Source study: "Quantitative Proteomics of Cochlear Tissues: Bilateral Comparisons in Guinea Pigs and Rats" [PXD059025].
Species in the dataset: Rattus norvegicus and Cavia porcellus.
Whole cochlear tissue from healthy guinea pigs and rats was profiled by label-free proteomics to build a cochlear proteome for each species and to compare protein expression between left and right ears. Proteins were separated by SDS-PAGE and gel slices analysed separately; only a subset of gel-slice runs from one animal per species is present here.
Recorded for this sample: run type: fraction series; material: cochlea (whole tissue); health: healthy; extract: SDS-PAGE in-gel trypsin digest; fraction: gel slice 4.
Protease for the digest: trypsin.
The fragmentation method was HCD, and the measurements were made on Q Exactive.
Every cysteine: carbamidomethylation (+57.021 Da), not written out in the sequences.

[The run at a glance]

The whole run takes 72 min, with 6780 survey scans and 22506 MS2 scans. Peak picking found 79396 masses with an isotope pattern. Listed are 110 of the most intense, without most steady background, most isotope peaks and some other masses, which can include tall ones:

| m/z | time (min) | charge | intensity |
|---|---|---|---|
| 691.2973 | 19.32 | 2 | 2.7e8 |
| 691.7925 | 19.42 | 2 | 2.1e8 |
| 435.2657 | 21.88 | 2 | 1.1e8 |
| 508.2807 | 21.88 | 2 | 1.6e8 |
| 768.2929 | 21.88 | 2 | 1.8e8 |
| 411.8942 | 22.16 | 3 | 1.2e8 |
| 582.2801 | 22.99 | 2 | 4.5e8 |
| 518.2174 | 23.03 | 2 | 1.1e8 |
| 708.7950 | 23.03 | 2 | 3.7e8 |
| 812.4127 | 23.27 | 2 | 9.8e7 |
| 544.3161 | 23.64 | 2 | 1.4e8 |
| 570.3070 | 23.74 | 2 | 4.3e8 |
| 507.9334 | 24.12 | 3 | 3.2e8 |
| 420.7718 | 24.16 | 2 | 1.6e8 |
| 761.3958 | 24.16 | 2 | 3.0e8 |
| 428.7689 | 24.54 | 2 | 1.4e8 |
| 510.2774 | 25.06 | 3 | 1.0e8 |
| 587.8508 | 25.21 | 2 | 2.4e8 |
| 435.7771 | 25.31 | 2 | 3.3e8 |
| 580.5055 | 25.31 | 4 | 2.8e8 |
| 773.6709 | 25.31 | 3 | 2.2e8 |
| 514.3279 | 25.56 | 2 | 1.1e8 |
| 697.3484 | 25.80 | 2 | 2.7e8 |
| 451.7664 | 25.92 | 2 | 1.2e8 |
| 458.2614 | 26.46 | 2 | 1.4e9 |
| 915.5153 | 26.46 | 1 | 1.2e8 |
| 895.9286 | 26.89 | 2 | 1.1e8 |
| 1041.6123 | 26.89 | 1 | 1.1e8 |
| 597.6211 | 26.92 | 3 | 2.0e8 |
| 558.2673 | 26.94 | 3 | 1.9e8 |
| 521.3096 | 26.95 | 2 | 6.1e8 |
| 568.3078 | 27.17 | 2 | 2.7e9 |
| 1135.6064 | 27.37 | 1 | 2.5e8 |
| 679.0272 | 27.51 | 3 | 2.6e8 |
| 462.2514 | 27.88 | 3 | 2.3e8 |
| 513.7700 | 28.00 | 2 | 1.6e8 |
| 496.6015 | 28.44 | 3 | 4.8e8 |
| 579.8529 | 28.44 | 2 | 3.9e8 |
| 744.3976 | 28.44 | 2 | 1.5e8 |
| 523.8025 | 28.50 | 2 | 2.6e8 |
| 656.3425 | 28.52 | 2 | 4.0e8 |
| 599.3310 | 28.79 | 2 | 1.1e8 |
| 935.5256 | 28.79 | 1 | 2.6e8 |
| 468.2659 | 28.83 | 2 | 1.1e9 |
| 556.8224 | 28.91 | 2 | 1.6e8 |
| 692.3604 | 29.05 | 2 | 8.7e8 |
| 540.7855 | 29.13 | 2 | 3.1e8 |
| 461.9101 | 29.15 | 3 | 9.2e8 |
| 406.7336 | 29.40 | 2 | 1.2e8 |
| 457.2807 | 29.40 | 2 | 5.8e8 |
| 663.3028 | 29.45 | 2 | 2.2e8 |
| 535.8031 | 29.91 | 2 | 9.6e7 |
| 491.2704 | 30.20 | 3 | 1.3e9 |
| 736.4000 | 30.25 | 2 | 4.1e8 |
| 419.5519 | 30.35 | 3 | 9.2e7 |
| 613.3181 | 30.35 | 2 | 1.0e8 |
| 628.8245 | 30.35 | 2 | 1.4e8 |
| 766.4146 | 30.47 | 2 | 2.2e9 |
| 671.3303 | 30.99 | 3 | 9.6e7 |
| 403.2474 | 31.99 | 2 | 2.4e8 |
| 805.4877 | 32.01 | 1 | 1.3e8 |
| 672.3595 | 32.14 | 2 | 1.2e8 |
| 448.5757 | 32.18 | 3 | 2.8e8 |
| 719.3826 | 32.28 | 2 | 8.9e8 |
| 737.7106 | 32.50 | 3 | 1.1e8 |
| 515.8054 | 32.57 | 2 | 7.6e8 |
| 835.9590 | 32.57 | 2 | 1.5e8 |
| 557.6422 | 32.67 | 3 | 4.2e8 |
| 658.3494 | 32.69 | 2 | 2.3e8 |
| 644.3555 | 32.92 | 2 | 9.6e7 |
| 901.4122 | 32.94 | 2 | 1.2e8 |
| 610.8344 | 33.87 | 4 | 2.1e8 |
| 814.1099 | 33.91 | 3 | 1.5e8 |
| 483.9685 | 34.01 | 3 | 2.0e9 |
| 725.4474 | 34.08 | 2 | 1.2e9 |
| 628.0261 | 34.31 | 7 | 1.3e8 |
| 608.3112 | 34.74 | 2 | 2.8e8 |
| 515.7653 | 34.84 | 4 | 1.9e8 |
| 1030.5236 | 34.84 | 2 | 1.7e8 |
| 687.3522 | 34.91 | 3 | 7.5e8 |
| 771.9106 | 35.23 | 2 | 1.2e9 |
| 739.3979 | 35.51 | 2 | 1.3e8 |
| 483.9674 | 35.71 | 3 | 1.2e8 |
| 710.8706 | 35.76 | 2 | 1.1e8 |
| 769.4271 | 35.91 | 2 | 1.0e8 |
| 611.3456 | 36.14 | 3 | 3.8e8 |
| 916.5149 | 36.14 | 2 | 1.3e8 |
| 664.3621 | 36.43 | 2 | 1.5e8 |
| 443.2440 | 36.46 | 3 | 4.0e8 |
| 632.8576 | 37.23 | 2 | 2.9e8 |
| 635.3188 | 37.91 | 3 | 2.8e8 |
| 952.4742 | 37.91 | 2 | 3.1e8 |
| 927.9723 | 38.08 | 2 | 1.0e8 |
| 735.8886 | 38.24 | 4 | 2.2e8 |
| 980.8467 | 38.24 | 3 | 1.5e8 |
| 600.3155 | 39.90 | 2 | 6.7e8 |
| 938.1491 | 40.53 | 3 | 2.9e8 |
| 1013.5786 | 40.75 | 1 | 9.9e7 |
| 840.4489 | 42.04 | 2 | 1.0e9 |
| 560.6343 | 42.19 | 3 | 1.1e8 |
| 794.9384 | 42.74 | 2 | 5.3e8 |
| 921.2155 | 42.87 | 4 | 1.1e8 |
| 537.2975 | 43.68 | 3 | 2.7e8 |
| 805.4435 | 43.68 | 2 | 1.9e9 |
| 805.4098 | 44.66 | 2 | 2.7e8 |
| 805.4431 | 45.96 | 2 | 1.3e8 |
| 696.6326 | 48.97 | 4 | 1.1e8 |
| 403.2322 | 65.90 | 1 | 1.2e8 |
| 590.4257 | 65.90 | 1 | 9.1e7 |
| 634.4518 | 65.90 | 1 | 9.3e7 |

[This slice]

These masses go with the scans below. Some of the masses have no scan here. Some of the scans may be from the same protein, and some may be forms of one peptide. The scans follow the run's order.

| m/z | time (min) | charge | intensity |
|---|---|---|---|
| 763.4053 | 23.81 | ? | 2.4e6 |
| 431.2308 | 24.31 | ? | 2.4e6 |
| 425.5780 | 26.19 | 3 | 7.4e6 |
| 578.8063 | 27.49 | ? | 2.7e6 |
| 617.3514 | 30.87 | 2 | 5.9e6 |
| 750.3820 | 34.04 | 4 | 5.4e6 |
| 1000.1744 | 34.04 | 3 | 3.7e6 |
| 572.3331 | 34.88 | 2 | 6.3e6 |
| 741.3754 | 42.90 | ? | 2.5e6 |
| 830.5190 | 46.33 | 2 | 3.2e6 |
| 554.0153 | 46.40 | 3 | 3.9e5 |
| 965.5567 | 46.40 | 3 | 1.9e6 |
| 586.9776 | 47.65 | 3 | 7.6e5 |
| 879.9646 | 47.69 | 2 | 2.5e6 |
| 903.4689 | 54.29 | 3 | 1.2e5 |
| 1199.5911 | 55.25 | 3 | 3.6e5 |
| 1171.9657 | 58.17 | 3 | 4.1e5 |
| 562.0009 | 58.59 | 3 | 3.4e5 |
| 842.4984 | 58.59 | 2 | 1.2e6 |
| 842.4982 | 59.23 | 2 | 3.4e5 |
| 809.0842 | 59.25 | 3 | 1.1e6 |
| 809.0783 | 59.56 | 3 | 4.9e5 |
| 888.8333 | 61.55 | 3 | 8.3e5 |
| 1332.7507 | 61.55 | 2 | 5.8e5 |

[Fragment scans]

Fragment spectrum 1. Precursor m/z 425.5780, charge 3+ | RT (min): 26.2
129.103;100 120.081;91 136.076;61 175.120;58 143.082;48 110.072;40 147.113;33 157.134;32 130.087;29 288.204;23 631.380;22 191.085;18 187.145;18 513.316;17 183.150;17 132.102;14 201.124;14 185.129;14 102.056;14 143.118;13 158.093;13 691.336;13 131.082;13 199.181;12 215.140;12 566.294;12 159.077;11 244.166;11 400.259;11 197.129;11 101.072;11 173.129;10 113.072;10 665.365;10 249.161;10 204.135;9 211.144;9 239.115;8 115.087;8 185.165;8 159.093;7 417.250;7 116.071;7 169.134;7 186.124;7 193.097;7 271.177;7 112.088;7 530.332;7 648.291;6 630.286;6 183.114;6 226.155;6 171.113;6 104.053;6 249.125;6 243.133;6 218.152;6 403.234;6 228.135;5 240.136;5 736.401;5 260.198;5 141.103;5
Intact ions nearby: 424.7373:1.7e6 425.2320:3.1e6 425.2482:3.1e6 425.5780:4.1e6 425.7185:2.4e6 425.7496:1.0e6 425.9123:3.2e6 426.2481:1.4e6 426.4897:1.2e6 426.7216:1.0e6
Sequence: GTGKPLEINFAK (prob. 90%)
Protein: Basement membrane-specific heparan sulfate proteoglycan core protein (LAMA2, H0VQL4)
Peak identities: 129.103 y_1-H2O, 120.081 immonium F, 147.113 y_1, 130.087 y_1-NH3, 201.124 y_2-NH3, 102.056 immonium E, 131.082 a_2, 159.077 b_2, 665.365 b_7-H2O, 183.114 y_3^2, 218.152 y_2, 240.136 y_4^2

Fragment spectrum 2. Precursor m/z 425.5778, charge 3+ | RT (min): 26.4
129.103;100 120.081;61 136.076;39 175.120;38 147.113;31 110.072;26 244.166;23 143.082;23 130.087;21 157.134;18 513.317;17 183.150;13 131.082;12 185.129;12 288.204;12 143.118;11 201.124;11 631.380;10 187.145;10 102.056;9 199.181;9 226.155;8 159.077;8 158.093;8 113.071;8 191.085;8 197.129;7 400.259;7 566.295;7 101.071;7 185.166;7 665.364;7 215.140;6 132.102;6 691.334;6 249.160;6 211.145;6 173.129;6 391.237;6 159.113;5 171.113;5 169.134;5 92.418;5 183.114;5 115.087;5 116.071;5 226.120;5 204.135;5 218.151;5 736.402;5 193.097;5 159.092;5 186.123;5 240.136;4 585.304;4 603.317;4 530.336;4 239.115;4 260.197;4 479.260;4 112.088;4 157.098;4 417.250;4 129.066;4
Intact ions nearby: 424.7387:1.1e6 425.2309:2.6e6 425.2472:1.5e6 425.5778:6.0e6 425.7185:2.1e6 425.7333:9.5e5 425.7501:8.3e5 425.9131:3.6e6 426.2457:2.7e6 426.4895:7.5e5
Same precursor as scan 1 and at about the same time. Shared peaks include scan 1's b_2, y_1, y_2, y_3^2 and y_4^2.
Sequence: GTGKPLEINFAK (prob. 90%)
Protein: Basement membrane-specific heparan sulfate proteoglycan core protein (LAMA2, H0VQL4)
Peak identities: 129.103 y_1-H2O, 120.081 immonium F, 147.113 y_1, 130.087 y_1-NH3, 131.082 a_2, 201.124 y_2-NH3, 102.056 immonium E, 159.077 b_2, 665.364 b_7-H2O, 183.114 y_3^2, 218.151 y_2, 240.136 y_4^2, 479.260 y_4

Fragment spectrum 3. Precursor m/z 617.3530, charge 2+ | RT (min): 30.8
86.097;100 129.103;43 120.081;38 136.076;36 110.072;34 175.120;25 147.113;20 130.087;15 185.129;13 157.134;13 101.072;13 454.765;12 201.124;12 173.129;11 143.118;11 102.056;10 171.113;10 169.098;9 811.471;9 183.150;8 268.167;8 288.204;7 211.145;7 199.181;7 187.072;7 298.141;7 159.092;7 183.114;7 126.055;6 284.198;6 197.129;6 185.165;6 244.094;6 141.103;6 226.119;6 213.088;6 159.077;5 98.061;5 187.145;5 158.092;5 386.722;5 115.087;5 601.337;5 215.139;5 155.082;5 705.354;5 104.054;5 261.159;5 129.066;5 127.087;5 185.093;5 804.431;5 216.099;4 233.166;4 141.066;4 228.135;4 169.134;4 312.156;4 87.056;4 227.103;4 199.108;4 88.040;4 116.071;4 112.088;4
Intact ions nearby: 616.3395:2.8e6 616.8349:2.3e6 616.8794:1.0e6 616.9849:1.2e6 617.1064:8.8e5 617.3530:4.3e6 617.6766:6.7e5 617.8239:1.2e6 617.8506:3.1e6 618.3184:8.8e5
Sequence: LDPPPLSPELR (prob. 99%)
Protein: Peptidoglycan recognition protein 2 (PGLYRP2, H0W5Q4)
Peak identities: 86.097 immonium L/I, 175.120 y_1, 454.765 y_8^2, 201.124 a_2, 102.056 immonium E, 811.471 y_7, 288.204 y_2, 158.092 y_1-NH3, 601.337 y_5, 88.040 immonium D, 112.088 immonium R-NH3

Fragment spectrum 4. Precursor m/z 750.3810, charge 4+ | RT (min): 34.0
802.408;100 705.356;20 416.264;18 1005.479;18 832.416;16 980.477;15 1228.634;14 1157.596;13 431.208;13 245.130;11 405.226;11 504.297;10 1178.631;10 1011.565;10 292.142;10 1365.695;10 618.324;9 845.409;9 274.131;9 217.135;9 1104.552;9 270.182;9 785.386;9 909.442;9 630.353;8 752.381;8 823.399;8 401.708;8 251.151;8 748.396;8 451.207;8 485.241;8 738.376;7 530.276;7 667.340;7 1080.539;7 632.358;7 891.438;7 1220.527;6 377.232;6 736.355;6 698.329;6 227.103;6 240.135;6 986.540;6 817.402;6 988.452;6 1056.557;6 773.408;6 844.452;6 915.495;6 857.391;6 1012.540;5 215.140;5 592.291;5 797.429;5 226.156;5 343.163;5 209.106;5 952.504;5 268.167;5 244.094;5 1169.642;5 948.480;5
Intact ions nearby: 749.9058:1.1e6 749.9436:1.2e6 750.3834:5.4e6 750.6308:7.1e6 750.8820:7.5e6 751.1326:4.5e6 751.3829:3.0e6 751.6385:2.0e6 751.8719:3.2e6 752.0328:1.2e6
Sequence: GPHLVQSDGNVPFWVHAGNAIPSSDQIR (prob. 99%)
Protein: Lectin, mannose binding 1 (LMAN1, H0VJ37)
Peak identities: 802.408 y_7, 705.356 y_6, 416.264 y_3, 1005.479 b_10, 832.416 y_23^3, 1228.634 y_12, 1157.596 y_11, 431.208 int. PFW, 245.130 int. PF, 405.226 b_4, 504.297 b_5, 292.142 b_3, 1365.695 y_13, 618.324 y_5, 274.131 b_3-H2O, 217.135 int. PF-CO, 1104.552 b_11, 785.386 y_7-NH3, 401.708 y_7^2, 251.151 int. HL, 738.376 int. PFWVHA, 530.276 int. VPFW, 667.340 int. PFWVH, 632.358 b_6, 891.438 b_9, 377.232 a_4, 986.540 y_9, 988.452 b_10-NH3, 915.495 y_8, 209.106 int. HA, 244.094 int. DQ

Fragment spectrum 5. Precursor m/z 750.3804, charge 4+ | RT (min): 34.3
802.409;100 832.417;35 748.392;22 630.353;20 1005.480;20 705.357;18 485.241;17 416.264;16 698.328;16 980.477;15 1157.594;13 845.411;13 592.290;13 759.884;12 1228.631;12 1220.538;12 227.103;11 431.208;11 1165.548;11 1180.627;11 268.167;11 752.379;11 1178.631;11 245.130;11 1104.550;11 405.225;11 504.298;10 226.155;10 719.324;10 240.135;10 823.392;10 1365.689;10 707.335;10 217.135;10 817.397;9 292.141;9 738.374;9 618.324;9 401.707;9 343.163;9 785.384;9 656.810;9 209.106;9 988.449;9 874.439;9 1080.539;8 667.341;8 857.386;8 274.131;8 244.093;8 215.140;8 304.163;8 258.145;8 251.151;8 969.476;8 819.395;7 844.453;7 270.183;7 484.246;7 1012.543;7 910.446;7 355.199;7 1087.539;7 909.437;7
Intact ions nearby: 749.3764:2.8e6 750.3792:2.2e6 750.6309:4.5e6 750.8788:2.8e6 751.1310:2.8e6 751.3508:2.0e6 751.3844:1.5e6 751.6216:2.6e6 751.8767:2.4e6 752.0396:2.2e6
Same precursor as scan 4 and at about the same time. Recurring here: scan 4's y_5, y_6, y_7, y_7^2, y_11, y_12, y_13 and y_23^3.
Sequence: GPHLVQSDGNVPFWVHAGNAIPSSDQIR (prob. 90%)
Protein: Lectin, mannose binding 1 (LMAN1, H0VJ37)
Peak identities: 802.409 y_7, 832.417 y_23^3, 1005.480 b_10, 705.357 y_6, 416.264 y_3, 1157.594 y_11, 592.290 b_12-H2O^2, 1228.631 y_12, 431.208 int. PFW, 245.130 int. PF, 1104.550 b_11, 405.225 b_4, 504.298 b_5, 1365.689 y_13, 217.135 int. PF-CO, 292.141 b_3, 738.374 int. PFWVHA, 618.324 y_5, 401.707 y_7^2, 785.384 y_7-NH3, 209.106 int. HA, 988.449 b_10-NH3, 667.341 int. PFWVH, 274.131 b_3-H2O, 244.093 int. DQ, 251.151 int. HL

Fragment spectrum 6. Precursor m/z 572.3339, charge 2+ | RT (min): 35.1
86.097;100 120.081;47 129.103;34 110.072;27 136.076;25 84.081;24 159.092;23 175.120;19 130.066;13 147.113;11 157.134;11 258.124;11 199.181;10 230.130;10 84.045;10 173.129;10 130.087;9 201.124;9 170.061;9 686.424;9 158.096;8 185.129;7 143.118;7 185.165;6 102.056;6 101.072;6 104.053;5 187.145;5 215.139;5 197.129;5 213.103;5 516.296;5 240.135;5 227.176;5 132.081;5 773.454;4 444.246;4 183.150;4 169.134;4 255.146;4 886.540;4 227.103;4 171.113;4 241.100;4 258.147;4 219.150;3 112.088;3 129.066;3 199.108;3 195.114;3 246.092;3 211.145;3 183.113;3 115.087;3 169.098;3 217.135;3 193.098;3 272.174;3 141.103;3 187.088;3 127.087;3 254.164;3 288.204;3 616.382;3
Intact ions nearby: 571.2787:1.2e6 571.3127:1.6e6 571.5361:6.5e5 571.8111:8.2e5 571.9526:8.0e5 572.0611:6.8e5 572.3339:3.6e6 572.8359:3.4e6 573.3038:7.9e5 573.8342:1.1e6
Sequence: WALSPSTILR (prob. 99%)
Protein: Protein-arginine deiminase (PADI2, H0VEQ3)
Peak identities: 86.097 immonium L/I, 159.092 immonium W, 175.120 y_1, 258.124 b_2, 230.130 a_2, 686.424 y_6, 773.454 y_7, 886.540 y_8, 112.088 immonium R-NH3, 288.204 y_2

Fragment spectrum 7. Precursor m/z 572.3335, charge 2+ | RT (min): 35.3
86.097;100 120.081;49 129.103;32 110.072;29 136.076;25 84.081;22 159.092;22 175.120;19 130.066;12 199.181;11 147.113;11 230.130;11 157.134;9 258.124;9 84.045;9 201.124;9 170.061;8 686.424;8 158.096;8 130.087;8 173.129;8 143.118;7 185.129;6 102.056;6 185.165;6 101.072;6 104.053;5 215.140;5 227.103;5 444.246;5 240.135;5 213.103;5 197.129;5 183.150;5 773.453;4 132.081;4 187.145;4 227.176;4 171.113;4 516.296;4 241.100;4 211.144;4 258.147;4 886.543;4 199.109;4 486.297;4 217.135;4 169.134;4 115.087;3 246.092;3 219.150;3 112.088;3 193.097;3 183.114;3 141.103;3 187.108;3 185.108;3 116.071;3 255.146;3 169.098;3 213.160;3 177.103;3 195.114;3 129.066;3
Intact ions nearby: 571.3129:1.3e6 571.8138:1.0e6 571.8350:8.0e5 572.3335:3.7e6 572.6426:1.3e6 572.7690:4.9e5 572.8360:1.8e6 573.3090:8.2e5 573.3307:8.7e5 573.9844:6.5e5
The same precursor as scan 6 and at about the same time. Shared peaks include scan 6's b_2, y_1, y_6, y_7 and y_8.
Sequence: WALSPSTILR (prob. 90%)
Protein: Protein-arginine deiminase (PADI2, H0VEQ3)
Peak identities: 86.097 immonium L/I, 159.092 immonium W, 175.120 y_1, 230.130 a_2, 258.124 b_2, 686.424 y_6, 773.453 y_7, 886.543 y_8, 112.088 immonium R-NH3

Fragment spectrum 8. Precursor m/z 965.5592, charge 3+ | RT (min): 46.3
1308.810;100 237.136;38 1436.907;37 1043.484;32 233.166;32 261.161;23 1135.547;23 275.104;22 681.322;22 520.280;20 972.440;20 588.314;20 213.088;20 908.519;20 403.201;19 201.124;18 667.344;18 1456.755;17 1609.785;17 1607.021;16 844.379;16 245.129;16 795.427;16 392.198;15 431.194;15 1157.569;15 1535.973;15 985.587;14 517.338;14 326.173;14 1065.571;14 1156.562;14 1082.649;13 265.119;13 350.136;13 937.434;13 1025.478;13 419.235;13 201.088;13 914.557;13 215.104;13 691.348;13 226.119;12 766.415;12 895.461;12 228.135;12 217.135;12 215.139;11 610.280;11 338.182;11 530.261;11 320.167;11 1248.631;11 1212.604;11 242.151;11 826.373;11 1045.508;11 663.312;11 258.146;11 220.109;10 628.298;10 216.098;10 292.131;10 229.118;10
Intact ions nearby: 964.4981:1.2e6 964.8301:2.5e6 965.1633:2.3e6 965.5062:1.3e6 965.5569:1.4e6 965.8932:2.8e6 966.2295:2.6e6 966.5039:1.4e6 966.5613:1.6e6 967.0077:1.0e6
Sequence: EYGVVLAPDGSTVAVKPLLAGLTAGLQVR (prob. 90%)
Protein: Peptidoglycan recognition protein 2 (PGLYRP2, H0W5Q4)
Peak identities: 1308.810 y_13, 1436.907 y_14, 275.104 b_2-H2O, 1607.021 y_16, 431.194 b_4-H2O, 1535.973 y_15, 985.587 y_10, 265.119 a_2, 350.136 b_3, 419.235 int. YGVV, 914.557 y_9, 530.261 b_5-H2O, 242.151 int. LAG
Looks chimeric with: VHTVEDYQAIVDAEWNILYDKLEK, charge 3, m/z 964.50; its peaks: 237.136 b_2, 517.338 y_4, 681.322 b_6, 795.427 y_6, 908.519 y_7, 1043.484 b_9

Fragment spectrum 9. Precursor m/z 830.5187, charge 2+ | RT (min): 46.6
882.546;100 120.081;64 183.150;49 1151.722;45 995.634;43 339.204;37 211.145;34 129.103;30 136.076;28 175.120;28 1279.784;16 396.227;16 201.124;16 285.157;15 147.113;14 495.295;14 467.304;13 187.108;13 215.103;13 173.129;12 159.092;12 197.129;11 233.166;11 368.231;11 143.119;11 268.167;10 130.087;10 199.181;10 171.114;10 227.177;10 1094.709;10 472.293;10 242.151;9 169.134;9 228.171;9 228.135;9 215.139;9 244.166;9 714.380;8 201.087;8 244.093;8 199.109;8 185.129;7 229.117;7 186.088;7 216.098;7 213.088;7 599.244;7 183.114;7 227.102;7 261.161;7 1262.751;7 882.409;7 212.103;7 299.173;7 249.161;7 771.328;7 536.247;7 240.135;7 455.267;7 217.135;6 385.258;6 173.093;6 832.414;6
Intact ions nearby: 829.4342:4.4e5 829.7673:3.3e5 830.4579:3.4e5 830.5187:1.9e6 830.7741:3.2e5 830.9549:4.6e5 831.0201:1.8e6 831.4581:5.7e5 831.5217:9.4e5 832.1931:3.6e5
Sequence: AVPLQGVLPSLLSPLR (prob. 99%)
Protein: Collagen type VI alpha 3 chain (COL6A3, A0A286XZP1)
Peak identities: 882.546 y_8, 1151.722 y_11, 995.634 y_9, 339.204 int. PLQ, 175.120 y_1, 1279.784 y_12, 396.227 int. PLQG, 285.157 int. QGV, 495.295 int. PLQGV, 368.231 y_3-NH3, 143.119 a_2, 268.167 b_3, 171.114 b_2, 1094.709 y_10, 472.293 y_4, 1262.751 y_12-NH3, 299.173 int. LQG, 455.267 y_4-NH3, 385.258 y_3

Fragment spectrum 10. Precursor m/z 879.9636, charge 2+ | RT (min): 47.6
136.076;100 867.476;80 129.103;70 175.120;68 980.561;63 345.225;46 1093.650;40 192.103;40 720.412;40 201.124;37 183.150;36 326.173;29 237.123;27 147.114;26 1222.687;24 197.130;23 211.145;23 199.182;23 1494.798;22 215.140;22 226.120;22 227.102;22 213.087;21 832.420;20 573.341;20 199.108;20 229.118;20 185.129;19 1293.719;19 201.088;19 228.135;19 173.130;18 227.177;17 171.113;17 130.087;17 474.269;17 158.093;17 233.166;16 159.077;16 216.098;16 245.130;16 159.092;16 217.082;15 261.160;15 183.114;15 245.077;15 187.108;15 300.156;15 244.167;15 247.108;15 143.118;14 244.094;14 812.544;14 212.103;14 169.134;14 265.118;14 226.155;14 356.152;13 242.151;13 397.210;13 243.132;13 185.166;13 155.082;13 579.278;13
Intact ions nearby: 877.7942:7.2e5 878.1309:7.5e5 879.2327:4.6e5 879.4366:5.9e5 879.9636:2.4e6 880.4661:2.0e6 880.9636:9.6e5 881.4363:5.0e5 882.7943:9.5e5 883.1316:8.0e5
Sequence: YTGGSAELLFFVEGLR (prob. 99%)
Protein: Protein-arginine deiminase (PADI2, H0VEQ3)
Peak identities: 136.076 immonium Y, 867.476 y_7, 175.120 y_1, 980.561 y_8, 345.225 y_3, 1093.650 y_9, 720.412 y_6, 237.123 a_2, 1222.687 y_10, 1494.798 y_14, 573.341 y_5, 1293.719 y_11, 474.269 y_4, 158.093 y_1-NH3, 216.098 int. TGG, 300.156 int. EGL, 247.108 b_2-H2O, 265.118 b_2

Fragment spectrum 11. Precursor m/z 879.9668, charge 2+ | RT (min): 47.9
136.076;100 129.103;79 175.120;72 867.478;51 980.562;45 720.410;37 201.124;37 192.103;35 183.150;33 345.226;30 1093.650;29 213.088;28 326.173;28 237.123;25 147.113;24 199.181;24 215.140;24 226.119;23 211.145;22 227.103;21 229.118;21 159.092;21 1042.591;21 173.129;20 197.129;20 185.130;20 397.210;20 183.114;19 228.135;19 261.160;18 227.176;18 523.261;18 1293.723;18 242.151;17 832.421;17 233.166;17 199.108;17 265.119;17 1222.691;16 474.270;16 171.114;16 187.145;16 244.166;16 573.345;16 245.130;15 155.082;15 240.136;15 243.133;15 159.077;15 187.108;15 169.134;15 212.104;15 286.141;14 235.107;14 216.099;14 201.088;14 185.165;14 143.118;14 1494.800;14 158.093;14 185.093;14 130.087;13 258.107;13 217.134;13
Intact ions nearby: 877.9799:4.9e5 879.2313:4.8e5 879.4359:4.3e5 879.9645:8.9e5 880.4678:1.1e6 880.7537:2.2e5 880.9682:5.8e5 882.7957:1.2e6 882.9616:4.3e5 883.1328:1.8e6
The same precursor as scan 10 and at about the same time. The peaks in common include that scan's y_5, y_6, y_7, y_8, y_9, y_10, y_11 and y_14.
Sequence: YTGGSAELLFFVEGLR (prob. 99%)
Protein: Protein-arginine deiminase (PADI2, H0VEQ3)
Peak identities: 136.076 immonium Y, 175.120 y_1, 867.478 y_7, 980.562 y_8, 720.410 y_6, 345.226 y_3, 1093.650 y_9, 237.123 a_2, 523.261 int. FFVE, 1293.723 y_11, 265.119 b_2, 1222.691 y_10, 474.270 y_4, 573.345 y_5, 286.141 int. VEG, 216.099 int. TGG, 1494.800 y_14, 158.093 y_1-NH3

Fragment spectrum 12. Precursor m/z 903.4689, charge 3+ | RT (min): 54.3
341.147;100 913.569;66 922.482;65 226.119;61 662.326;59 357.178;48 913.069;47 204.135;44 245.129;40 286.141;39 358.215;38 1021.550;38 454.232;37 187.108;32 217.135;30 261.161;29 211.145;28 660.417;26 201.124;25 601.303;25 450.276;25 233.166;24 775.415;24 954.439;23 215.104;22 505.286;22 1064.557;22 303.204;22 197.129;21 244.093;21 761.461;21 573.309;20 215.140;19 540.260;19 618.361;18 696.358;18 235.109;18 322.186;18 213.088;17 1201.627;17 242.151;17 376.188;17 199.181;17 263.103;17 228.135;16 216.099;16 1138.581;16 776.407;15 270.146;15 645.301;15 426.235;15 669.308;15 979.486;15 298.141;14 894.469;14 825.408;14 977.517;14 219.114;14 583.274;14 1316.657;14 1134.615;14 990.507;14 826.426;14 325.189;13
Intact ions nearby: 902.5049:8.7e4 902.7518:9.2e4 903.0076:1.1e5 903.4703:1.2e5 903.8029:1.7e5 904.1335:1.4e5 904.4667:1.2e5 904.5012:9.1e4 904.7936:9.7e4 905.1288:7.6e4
Sequence: VADPAELEEIAFDSSLVFIPNEFR (prob. 90%)
Protein: Collagen type VI alpha 3 chain (COL6A3, A0A286XZP1)
Peak identities: 341.147 int. PNE, 922.482 y_7, 226.119 y_3^2, 662.326 y_5, 286.141 b_3, 358.215 int. FIP, 1021.550 y_8, 454.232 b_5, 775.415 y_6, 954.439 b_9, 696.358 b_7, 322.186 y_2, 645.301 y_5-NH3, 426.235 a_5, 669.308 int. PAELEE, 298.141 int. PAE, 825.408 b_8, 583.274 b_6, 325.189 int. IPN

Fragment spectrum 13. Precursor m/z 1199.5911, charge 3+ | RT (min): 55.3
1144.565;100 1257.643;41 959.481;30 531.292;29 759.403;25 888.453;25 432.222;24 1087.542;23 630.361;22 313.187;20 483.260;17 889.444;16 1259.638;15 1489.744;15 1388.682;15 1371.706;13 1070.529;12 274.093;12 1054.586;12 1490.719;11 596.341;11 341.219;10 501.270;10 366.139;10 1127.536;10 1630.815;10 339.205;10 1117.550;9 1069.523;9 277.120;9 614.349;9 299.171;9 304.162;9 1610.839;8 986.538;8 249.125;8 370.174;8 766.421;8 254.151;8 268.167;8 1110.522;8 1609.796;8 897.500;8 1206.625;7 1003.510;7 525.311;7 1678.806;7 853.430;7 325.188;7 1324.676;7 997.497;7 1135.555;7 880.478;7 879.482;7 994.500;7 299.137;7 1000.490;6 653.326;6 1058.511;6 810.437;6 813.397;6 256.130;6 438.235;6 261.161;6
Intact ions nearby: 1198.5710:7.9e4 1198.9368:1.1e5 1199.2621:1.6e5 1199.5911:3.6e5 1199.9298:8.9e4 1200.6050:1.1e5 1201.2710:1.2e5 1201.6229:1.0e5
Sequence: ASGASILSTLANLEGEETFEATM(ox)LGQAEEVVQER (prob. 90%)
Protein: T-complex protein 1 subunit alpha (Tcp1, P28480, Rattus norvegicus)
Peak identities: 1144.565 y_10, 1257.643 y_11, 959.481 y_8, 531.292 y_4, 759.403 y_6, 888.453 y_7, 432.222 y_3, 1087.542 y_9, 630.361 y_5, 1127.536 y_10-NH3, 1069.523 y_9-H2O, 277.120 int. FE, 299.171 int. LAN, 304.162 y_2, 249.125 int. TF

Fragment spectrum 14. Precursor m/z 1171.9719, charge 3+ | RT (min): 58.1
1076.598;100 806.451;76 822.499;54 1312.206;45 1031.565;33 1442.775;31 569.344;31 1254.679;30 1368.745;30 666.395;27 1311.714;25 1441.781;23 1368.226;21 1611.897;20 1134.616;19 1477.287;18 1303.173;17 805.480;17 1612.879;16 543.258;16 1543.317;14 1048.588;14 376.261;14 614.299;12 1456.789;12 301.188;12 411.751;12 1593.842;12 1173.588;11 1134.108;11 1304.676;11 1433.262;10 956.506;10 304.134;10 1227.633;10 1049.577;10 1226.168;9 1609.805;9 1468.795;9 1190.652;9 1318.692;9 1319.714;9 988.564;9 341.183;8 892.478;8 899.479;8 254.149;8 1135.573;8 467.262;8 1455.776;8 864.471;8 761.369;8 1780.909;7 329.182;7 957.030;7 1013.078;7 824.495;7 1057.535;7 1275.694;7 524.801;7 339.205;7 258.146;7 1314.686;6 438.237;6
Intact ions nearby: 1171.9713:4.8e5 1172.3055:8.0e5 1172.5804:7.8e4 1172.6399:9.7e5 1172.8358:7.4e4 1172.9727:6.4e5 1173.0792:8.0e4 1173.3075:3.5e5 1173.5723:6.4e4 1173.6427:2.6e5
Sequence: ASGLTMAFLNGALDGALLADYLSTVPEPRPPLSR (prob. 90%)
Protein: Peptidoglycan recognition protein 2 (PGLYRP2, H0W5Q4)
Peak identities: 1076.598 y_20^2, 806.451 y_14^2, 822.499 y_7, 1312.206 y_25^2 isotope, 1031.565 y_9-NH3, 569.344 y_5, 1254.679 y_24^2, 1311.714 y_25^2, 1441.781 y_27^2, 1368.226 y_26^2, 1611.897 y_14, 1134.616 y_21^2 isotope, 1477.287 y_28^2, 1303.173 y_25-NH3^2, 805.480 y_7-NH3, 543.258 b_6-H2O, 1048.588 y_9, 614.299 b_7-H2O, 301.188 a_4, 411.751 y_7^2, 1134.108 y_21^2, 1433.262 y_27-NH3^2, 304.134 int. TMA, 1226.168 y_23^2, 1468.795 y_28-NH3^2, 1190.652 y_22^2, 899.479 y_16^2, 467.262 y_8-H2O^2, 761.369 b_8-H2O, 1780.909 y_16-NH3, 329.182 b_4, 524.801 y_9^2, 258.146 int. SGL

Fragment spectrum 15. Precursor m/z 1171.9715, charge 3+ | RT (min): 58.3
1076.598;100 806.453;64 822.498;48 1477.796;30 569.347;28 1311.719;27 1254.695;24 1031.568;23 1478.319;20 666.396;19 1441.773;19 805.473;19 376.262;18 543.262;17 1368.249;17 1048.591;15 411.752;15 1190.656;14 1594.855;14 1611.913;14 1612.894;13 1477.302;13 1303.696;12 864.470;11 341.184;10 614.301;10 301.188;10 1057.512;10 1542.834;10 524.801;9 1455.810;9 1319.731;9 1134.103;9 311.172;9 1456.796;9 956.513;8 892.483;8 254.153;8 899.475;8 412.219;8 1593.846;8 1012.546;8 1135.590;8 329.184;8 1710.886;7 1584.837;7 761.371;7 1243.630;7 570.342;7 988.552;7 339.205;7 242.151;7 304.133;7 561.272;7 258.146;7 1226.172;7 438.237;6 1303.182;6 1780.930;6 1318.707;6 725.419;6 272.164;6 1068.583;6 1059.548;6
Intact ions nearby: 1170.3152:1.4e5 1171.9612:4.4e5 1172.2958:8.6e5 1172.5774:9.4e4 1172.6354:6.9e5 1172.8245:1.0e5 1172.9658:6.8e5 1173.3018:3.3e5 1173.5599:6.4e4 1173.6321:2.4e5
The same precursor as scan 14 and at about the same time. Shared peaks include that scan's y_21^2, y_22^2, y_23^2, y_24^2, y_25^2, y_26^2, y_27^2 and y_28^2.
Sequence: ASGLTMAFLNGALDGALLADYLSTVPEPRPPLSR (prob. 90%)
Protein: Peptidoglycan recognition protein 2 (PGLYRP2, H0W5Q4)
Peak identities: 1076.598 y_20^2, 806.453 y_14^2, 822.498 y_7, 1477.796 y_28^2 isotope, 569.347 y_5, 1311.719 y_25^2, 1254.695 y_24^2, 1031.568 y_9-NH3, 1441.773 y_27^2, 805.473 y_7-NH3, 543.262 b_6-H2O, 1368.249 y_26^2, 1048.591 y_9, 411.752 y_7^2, 1190.656 y_22^2, 1594.855 y_14-NH3, 1611.913 y_14, 1477.302 y_28^2, 614.301 b_7-H2O, 301.188 a_4, 1542.834 y_29^2, 524.801 y_9^2, 1134.103 y_21^2, 311.172 b_4-H2O, 254.153 int. GLT-H2O, 899.475 y_16^2, 412.219 b_5-H2O, 329.184 b_4, 1584.837 y_30-NH3^2, 761.371 b_8-H2O, 242.151 int. GAL, 304.133 int. TMA, 561.272 b_6, 258.146 int. SGL, 1226.172 y_23^2, 1303.182 y_25-NH3^2, 1780.930 y_16-NH3, 1318.707 y_12-NH3, 272.164 int. GLT

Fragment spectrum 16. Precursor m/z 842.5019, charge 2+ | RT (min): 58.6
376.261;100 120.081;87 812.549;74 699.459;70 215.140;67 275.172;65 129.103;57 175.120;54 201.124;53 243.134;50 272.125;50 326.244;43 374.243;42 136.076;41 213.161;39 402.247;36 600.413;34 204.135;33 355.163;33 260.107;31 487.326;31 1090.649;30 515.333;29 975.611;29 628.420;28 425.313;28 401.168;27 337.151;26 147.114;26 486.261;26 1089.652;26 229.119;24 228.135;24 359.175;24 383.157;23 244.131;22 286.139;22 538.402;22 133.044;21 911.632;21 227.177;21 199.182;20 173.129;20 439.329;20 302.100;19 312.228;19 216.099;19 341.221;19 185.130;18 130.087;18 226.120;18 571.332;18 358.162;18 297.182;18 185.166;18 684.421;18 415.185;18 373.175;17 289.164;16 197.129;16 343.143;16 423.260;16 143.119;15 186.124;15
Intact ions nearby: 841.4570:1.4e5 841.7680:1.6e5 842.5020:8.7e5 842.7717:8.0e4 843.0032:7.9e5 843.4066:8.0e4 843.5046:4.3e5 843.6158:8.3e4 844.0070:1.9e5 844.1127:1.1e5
Sequence: IEDGVMQVLVLLVAGK (prob. 90%)
Protein: Collagen type VI alpha 3 chain (COL6A3, A0A286XZP1)
Peak identities: 215.140 a_2, 275.172 y_3, 129.103 y_1-H2O, 243.134 b_2, 272.125 int. DGV, 326.244 int. LVL, 374.243 y_4, 600.413 y_6, 204.135 y_2, 487.326 y_5, 425.313 int. VLVL, 401.168 int. EDGV, 147.114 y_1, 228.135 int. VAG, 359.175 int. VMQ, 911.632 y_9, 439.329 int. LVLL, 302.100 int. EDG, 312.228 int. VLV, 341.221 int. QVL, 130.087 y_1-NH3, 358.162 b_3, 415.185 b_4, 186.124 y_2-H2O

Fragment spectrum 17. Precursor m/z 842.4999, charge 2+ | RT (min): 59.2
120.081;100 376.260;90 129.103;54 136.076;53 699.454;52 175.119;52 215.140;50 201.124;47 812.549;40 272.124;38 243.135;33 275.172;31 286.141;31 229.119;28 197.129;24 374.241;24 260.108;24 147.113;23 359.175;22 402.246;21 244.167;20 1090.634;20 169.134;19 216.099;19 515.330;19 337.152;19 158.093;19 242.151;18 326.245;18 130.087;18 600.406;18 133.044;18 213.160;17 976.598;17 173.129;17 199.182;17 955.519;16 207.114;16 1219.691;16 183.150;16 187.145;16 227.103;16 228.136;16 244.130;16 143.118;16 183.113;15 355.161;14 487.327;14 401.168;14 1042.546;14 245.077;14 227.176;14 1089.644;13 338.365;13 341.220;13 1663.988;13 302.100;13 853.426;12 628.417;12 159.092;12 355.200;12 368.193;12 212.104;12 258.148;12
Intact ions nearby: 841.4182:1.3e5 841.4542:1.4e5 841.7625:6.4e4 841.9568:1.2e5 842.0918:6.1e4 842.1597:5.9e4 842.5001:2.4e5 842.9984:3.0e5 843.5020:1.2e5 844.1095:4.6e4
The same precursor as scan 16. Shared peaks include scan 16's b_2, y_1, y_3, y_4, y_5 and y_6.
Sequence: IEDGVMQVLVLLVAGK (prob. 90%)
Protein: Collagen type VI alpha 3 chain (COL6A3, A0A286XZP1)
Peak identities: 129.103 y_1-H2O, 215.140 a_2, 243.135 b_2, 275.172 y_3, 374.241 y_4, 147.113 y_1, 130.087 y_1-NH3, 600.406 y_6, 487.327 y_5, 258.148 y_3-NH3

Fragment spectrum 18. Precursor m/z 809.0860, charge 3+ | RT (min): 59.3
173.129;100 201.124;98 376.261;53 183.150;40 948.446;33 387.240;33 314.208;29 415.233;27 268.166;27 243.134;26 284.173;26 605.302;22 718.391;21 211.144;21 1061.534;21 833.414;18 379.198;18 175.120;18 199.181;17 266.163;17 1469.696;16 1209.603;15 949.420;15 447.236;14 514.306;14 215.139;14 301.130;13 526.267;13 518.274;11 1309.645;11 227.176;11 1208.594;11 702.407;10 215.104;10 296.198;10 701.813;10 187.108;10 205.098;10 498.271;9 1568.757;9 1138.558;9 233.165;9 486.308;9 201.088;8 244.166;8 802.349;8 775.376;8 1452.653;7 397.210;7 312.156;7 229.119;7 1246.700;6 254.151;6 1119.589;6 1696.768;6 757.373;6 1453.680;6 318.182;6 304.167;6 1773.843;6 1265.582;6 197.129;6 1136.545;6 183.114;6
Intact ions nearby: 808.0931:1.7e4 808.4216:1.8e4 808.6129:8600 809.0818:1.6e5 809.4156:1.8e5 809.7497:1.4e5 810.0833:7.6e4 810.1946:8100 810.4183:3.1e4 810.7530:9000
Sequence: SLLEPLGFVCTFIDDISAYHK (prob. 99%)
Protein: Protein-arginine deiminase (PADI2, H0VEQ3)
Peak identities: 173.129 a_2, 201.124 b_2, 183.150 int. PL-CO, 948.446 y_8, 314.208 b_3, 415.233 int. PLGF, 268.166 int. PLG, 243.134 int. LE, 284.173 y_2, 605.302 y_5, 718.391 y_6, 211.144 int. PL, 1061.534 y_9, 833.414 y_7, 199.181 int. LL-CO, 266.163 y_2-H2O, 1469.696 y_12, 1209.603 y_10 isotope, 447.236 y_3, 514.306 int. PLGFV, 215.139 int. LE-CO, 301.130 int. YH, 518.274 y_4, 1309.645 y_11, 227.176 int. LL, 1208.594 y_10, 296.198 b_3-H2O, 205.098 int. GF, 1568.757 y_13, 1452.653 y_12-NH3, 397.210 int. EPLG, 229.119 int. ID, 318.182 int. LGF, 304.167 int. GFV, 183.114 b_2-H2O

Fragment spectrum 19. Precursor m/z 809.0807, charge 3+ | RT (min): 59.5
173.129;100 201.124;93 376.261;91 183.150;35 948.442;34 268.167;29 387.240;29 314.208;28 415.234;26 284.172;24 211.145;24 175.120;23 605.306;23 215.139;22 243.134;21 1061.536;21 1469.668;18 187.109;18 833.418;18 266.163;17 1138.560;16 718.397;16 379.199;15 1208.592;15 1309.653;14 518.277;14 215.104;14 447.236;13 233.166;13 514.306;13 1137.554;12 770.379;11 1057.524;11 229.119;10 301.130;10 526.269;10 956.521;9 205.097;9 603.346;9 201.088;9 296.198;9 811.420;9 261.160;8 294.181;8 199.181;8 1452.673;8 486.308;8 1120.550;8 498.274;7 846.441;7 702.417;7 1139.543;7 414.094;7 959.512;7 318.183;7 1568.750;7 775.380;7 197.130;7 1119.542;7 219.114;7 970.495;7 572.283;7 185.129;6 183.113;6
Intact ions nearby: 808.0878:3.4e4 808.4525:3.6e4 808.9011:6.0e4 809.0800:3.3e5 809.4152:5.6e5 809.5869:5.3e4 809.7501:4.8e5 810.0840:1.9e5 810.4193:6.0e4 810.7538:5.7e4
Same precursor as scan 18 and at about the same time. Recurring here: scan 18's y_6, y_7, y_8, y_9, y_10, y_11, y_12 and y_13.
Sequence: SLLEPLGFVCTFIDDISAYHK (prob. 99%)
Protein: Protein-arginine deiminase (PADI2, H0VEQ3)
Peak identities: 173.129 a_2, 201.124 b_2, 183.150 int. PL-CO, 948.442 y_8, 268.167 int. PLG, 314.208 b_3, 415.234 int. PLGF, 284.172 y_2, 211.145 int. PL, 605.306 y_5, 215.139 int. LE-CO, 243.134 int. LE, 1061.536 y_9, 1469.668 y_12, 833.418 y_7, 266.163 y_2-H2O, 718.397 y_6, 1208.592 y_10, 1309.653 y_11, 518.277 y_4, 447.236 y_3, 233.166 int. FI-CO, 514.306 int. PLGFV, 229.119 int. ID, 301.130 int. YH, 205.097 int. GF, 296.198 b_3-H2O, 261.160 int. FI, 1452.673 y_12-NH3, 318.183 int. LGF, 1568.750 y_13, 183.113 b_2-H2O

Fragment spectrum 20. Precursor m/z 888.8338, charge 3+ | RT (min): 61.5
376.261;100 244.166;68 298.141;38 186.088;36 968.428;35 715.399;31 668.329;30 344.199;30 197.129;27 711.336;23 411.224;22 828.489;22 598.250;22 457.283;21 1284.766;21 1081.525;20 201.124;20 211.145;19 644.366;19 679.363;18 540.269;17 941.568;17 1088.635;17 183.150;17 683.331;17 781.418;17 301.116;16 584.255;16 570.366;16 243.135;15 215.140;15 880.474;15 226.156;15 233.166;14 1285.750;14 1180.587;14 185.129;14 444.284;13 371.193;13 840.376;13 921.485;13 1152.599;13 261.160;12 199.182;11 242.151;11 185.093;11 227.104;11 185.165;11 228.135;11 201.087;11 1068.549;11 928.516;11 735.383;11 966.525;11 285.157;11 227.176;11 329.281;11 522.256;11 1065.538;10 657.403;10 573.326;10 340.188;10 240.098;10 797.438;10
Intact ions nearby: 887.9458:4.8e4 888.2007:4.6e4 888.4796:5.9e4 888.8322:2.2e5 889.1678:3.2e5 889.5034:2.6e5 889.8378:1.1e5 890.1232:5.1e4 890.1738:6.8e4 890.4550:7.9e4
Sequence: NADPAELEQIVLSPVFILAAESLPK (prob. 99%)
Protein: Collagen type VI alpha 3 chain (COL6A3, A0A286XZP1)
Peak identities: 244.166 y_2, 298.141 int. PAE, 186.088 b_2, 968.428 b_9, 715.399 y_7, 668.329 int. PAELEQ, 344.199 int. PVF, 711.336 b_7, 411.224 int. PAEL, 828.489 y_8, 598.250 b_6, 457.283 int. PVFI, 1284.766 y_12, 1081.525 b_10, 644.366 y_6, 540.269 int. PAELE, 941.568 y_9, 1088.635 y_10, 301.116 b_3, 570.366 int. PVFIL, 226.156 y_2-H2O, 1180.587 b_11, 444.284 y_4, 371.193 int. LEQ, 840.376 b_8, 1152.599 a_11, 573.326 y_5

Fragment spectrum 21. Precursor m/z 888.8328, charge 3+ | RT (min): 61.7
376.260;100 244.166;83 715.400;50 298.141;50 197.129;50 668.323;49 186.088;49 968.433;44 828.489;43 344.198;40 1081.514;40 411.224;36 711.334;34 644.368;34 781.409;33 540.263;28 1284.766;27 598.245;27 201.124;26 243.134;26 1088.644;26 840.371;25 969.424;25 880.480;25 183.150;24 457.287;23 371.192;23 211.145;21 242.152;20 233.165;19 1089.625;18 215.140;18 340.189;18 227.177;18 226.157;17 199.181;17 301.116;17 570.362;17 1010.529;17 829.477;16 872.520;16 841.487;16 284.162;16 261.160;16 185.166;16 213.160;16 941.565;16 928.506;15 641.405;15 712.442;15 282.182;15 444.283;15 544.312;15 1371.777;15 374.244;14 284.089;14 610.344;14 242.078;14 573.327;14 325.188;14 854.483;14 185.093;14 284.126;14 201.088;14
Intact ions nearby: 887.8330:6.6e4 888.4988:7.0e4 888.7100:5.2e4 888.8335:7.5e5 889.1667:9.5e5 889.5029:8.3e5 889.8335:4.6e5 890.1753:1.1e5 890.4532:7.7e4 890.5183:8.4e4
The same precursor as scan 20 and at about the same time. Shared peaks include that scan's y_4, y_5, y_6, y_7, y_8, y_9, y_10 and y_12.
Sequence: NADPAELEQIVLSPVFILAAESLPK (prob. 99%)
Protein: Collagen type VI alpha 3 chain (COL6A3, A0A286XZP1)
Peak identities: 244.166 y_2, 715.400 y_7, 298.141 int. PAE, 668.323 int. PAELEQ, 186.088 b_2, 968.433 b_9, 828.489 y_8, 344.198 int. PVF, 1081.514 b_10, 411.224 int. PAEL, 711.334 b_7, 644.368 y_6, 1284.766 y_12, 598.245 b_6, 1088.644 y_10, 840.371 b_8, 371.192 int. LEQ, 1089.625 y_20-H2O^2, 226.157 y_2-H2O, 301.116 b_3, 570.362 int. PVFIL, 284.162 int. SPV, 941.565 y_9, 641.405 int. PVFILA, 444.283 y_4, 1371.777 y_13, 374.244 int. FIL, 284.089 b_3-NH3, 573.327 y_5, 284.126 int. ADP

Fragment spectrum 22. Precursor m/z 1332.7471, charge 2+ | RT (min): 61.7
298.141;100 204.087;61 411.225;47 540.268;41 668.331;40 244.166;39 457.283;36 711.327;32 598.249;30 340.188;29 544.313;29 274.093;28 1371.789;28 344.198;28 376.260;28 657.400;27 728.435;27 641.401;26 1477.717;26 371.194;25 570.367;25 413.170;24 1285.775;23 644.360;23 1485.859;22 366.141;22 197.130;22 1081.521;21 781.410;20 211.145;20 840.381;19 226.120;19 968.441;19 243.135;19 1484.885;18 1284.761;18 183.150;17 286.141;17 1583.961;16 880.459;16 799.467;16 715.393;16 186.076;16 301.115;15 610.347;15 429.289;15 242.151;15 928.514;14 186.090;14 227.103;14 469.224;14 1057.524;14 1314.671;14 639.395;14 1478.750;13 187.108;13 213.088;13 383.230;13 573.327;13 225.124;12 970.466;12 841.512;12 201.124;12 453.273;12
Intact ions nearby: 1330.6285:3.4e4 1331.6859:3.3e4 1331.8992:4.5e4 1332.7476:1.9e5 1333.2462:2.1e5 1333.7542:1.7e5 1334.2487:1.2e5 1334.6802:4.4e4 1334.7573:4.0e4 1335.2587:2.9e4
The same neutral mass as scan 20, in a different charge state and at about the same time. Recurring here: that scan's b_8, b_9, b_10, y_2, y_5, y_6, y_7 and y_12.
Sequence: NADPAELEQIVLSPVFILAAESLPK (prob. 99%)
Protein: Collagen type VI alpha 3 chain (COL6A3, A0A286XZP1)
Peak identities: 298.141 int. PAE, 411.225 int. PAEL, 540.268 int. PAELE, 668.331 int. PAELEQ, 244.166 y_2, 457.283 int. PVFI, 711.327 b_7, 598.249 b_6, 1371.789 y_13, 344.198 int. PVF, 641.401 int. PVFILA, 371.194 int. LEQ, 570.367 int. PVFIL, 413.170 int. DPAE, 1285.775 y_12 isotope, 644.360 y_6, 1081.521 b_10, 840.381 b_8, 968.441 b_9, 1484.885 y_14, 1284.761 y_12, 1583.961 y_15, 715.393 y_7, 301.115 b_3, 186.090 b_2, 573.327 y_5

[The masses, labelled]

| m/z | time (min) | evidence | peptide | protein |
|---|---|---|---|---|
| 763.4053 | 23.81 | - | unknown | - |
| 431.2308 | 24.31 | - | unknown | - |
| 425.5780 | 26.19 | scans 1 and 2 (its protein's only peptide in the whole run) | GTGKPLEINFAK | LAMA2 (rests on one peptide) |
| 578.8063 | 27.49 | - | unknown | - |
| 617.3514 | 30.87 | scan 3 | LDPPPLSPELR | PGLYRP2 |
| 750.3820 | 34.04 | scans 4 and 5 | GPHLVQSDGNVPFWVHAGNAIPSSDQIR | LMAN1 |
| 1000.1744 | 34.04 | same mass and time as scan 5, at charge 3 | GPHLVQSDGNVPFWVHAGNAIPSSDQIR | LMAN1 |
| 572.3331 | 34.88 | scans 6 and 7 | WALSPSTILR | PADI2 |
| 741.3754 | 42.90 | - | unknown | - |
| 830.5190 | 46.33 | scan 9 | AVPLQGVLPSLLSPLR | COL6A3 |
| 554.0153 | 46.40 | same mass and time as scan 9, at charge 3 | AVPLQGVLPSLLSPLR | COL6A3 |
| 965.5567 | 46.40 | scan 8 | EYGVVLAPDGSTVAVKPLLAGLTAGLQVR | PGLYRP2 |
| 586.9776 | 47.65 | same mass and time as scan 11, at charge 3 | YTGGSAELLFFVEGLR | PADI2 |
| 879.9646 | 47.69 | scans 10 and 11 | YTGGSAELLFFVEGLR | PADI2 |
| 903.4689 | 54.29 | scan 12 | VADPAELEEIAFDSSLVFIPNEFR | COL6A3 |
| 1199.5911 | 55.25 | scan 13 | ASGASILSTLANLEGEETFEATM(ox)LGQAEEVVQER | Tcp1 |
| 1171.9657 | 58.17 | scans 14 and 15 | ASGLTMAFLNGALDGALLADYLSTVPEPRPPLSR | PGLYRP2 |
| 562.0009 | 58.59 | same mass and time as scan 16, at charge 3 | IEDGVMQVLVLLVAGK | COL6A3 |
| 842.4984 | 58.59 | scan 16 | IEDGVMQVLVLLVAGK | COL6A3 |
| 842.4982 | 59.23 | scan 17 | IEDGVMQVLVLLVAGK | COL6A3 |
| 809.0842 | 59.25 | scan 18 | SLLEPLGFVCTFIDDISAYHK | PADI2 |
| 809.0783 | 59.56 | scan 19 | SLLEPLGFVCTFIDDISAYHK | PADI2 |
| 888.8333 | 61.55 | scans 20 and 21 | NADPAELEQIVLSPVFILAAESLPK | COL6A3 |
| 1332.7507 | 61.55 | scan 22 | NADPAELEQIVLSPVFILAAESLPK | COL6A3 |

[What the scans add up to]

- Scans 3, 8, 14 and 15: 3 peptides of Peptidoglycan recognition protein 2 (PGLYRP2, H0W5Q4). These scans cover residues 82-92, 108-136 and 226-259 of its 509 residues.
- Scans 6, 7, 10, 11, 18 and 19: 3 peptides of Protein-arginine deiminase (PADI2, H0VEQ3). These scans cover residues 69-78, 241-256 and 620-640 of its 665 residues.
- Scans 9, 12, 16, 17, 20, 21 and 22: 4 peptides of Collagen type VI alpha 3 chain (COL6A3, A0A286XZP1). These scans cover residues 144-183, 302-317 and 343-367 of its 2507 residues.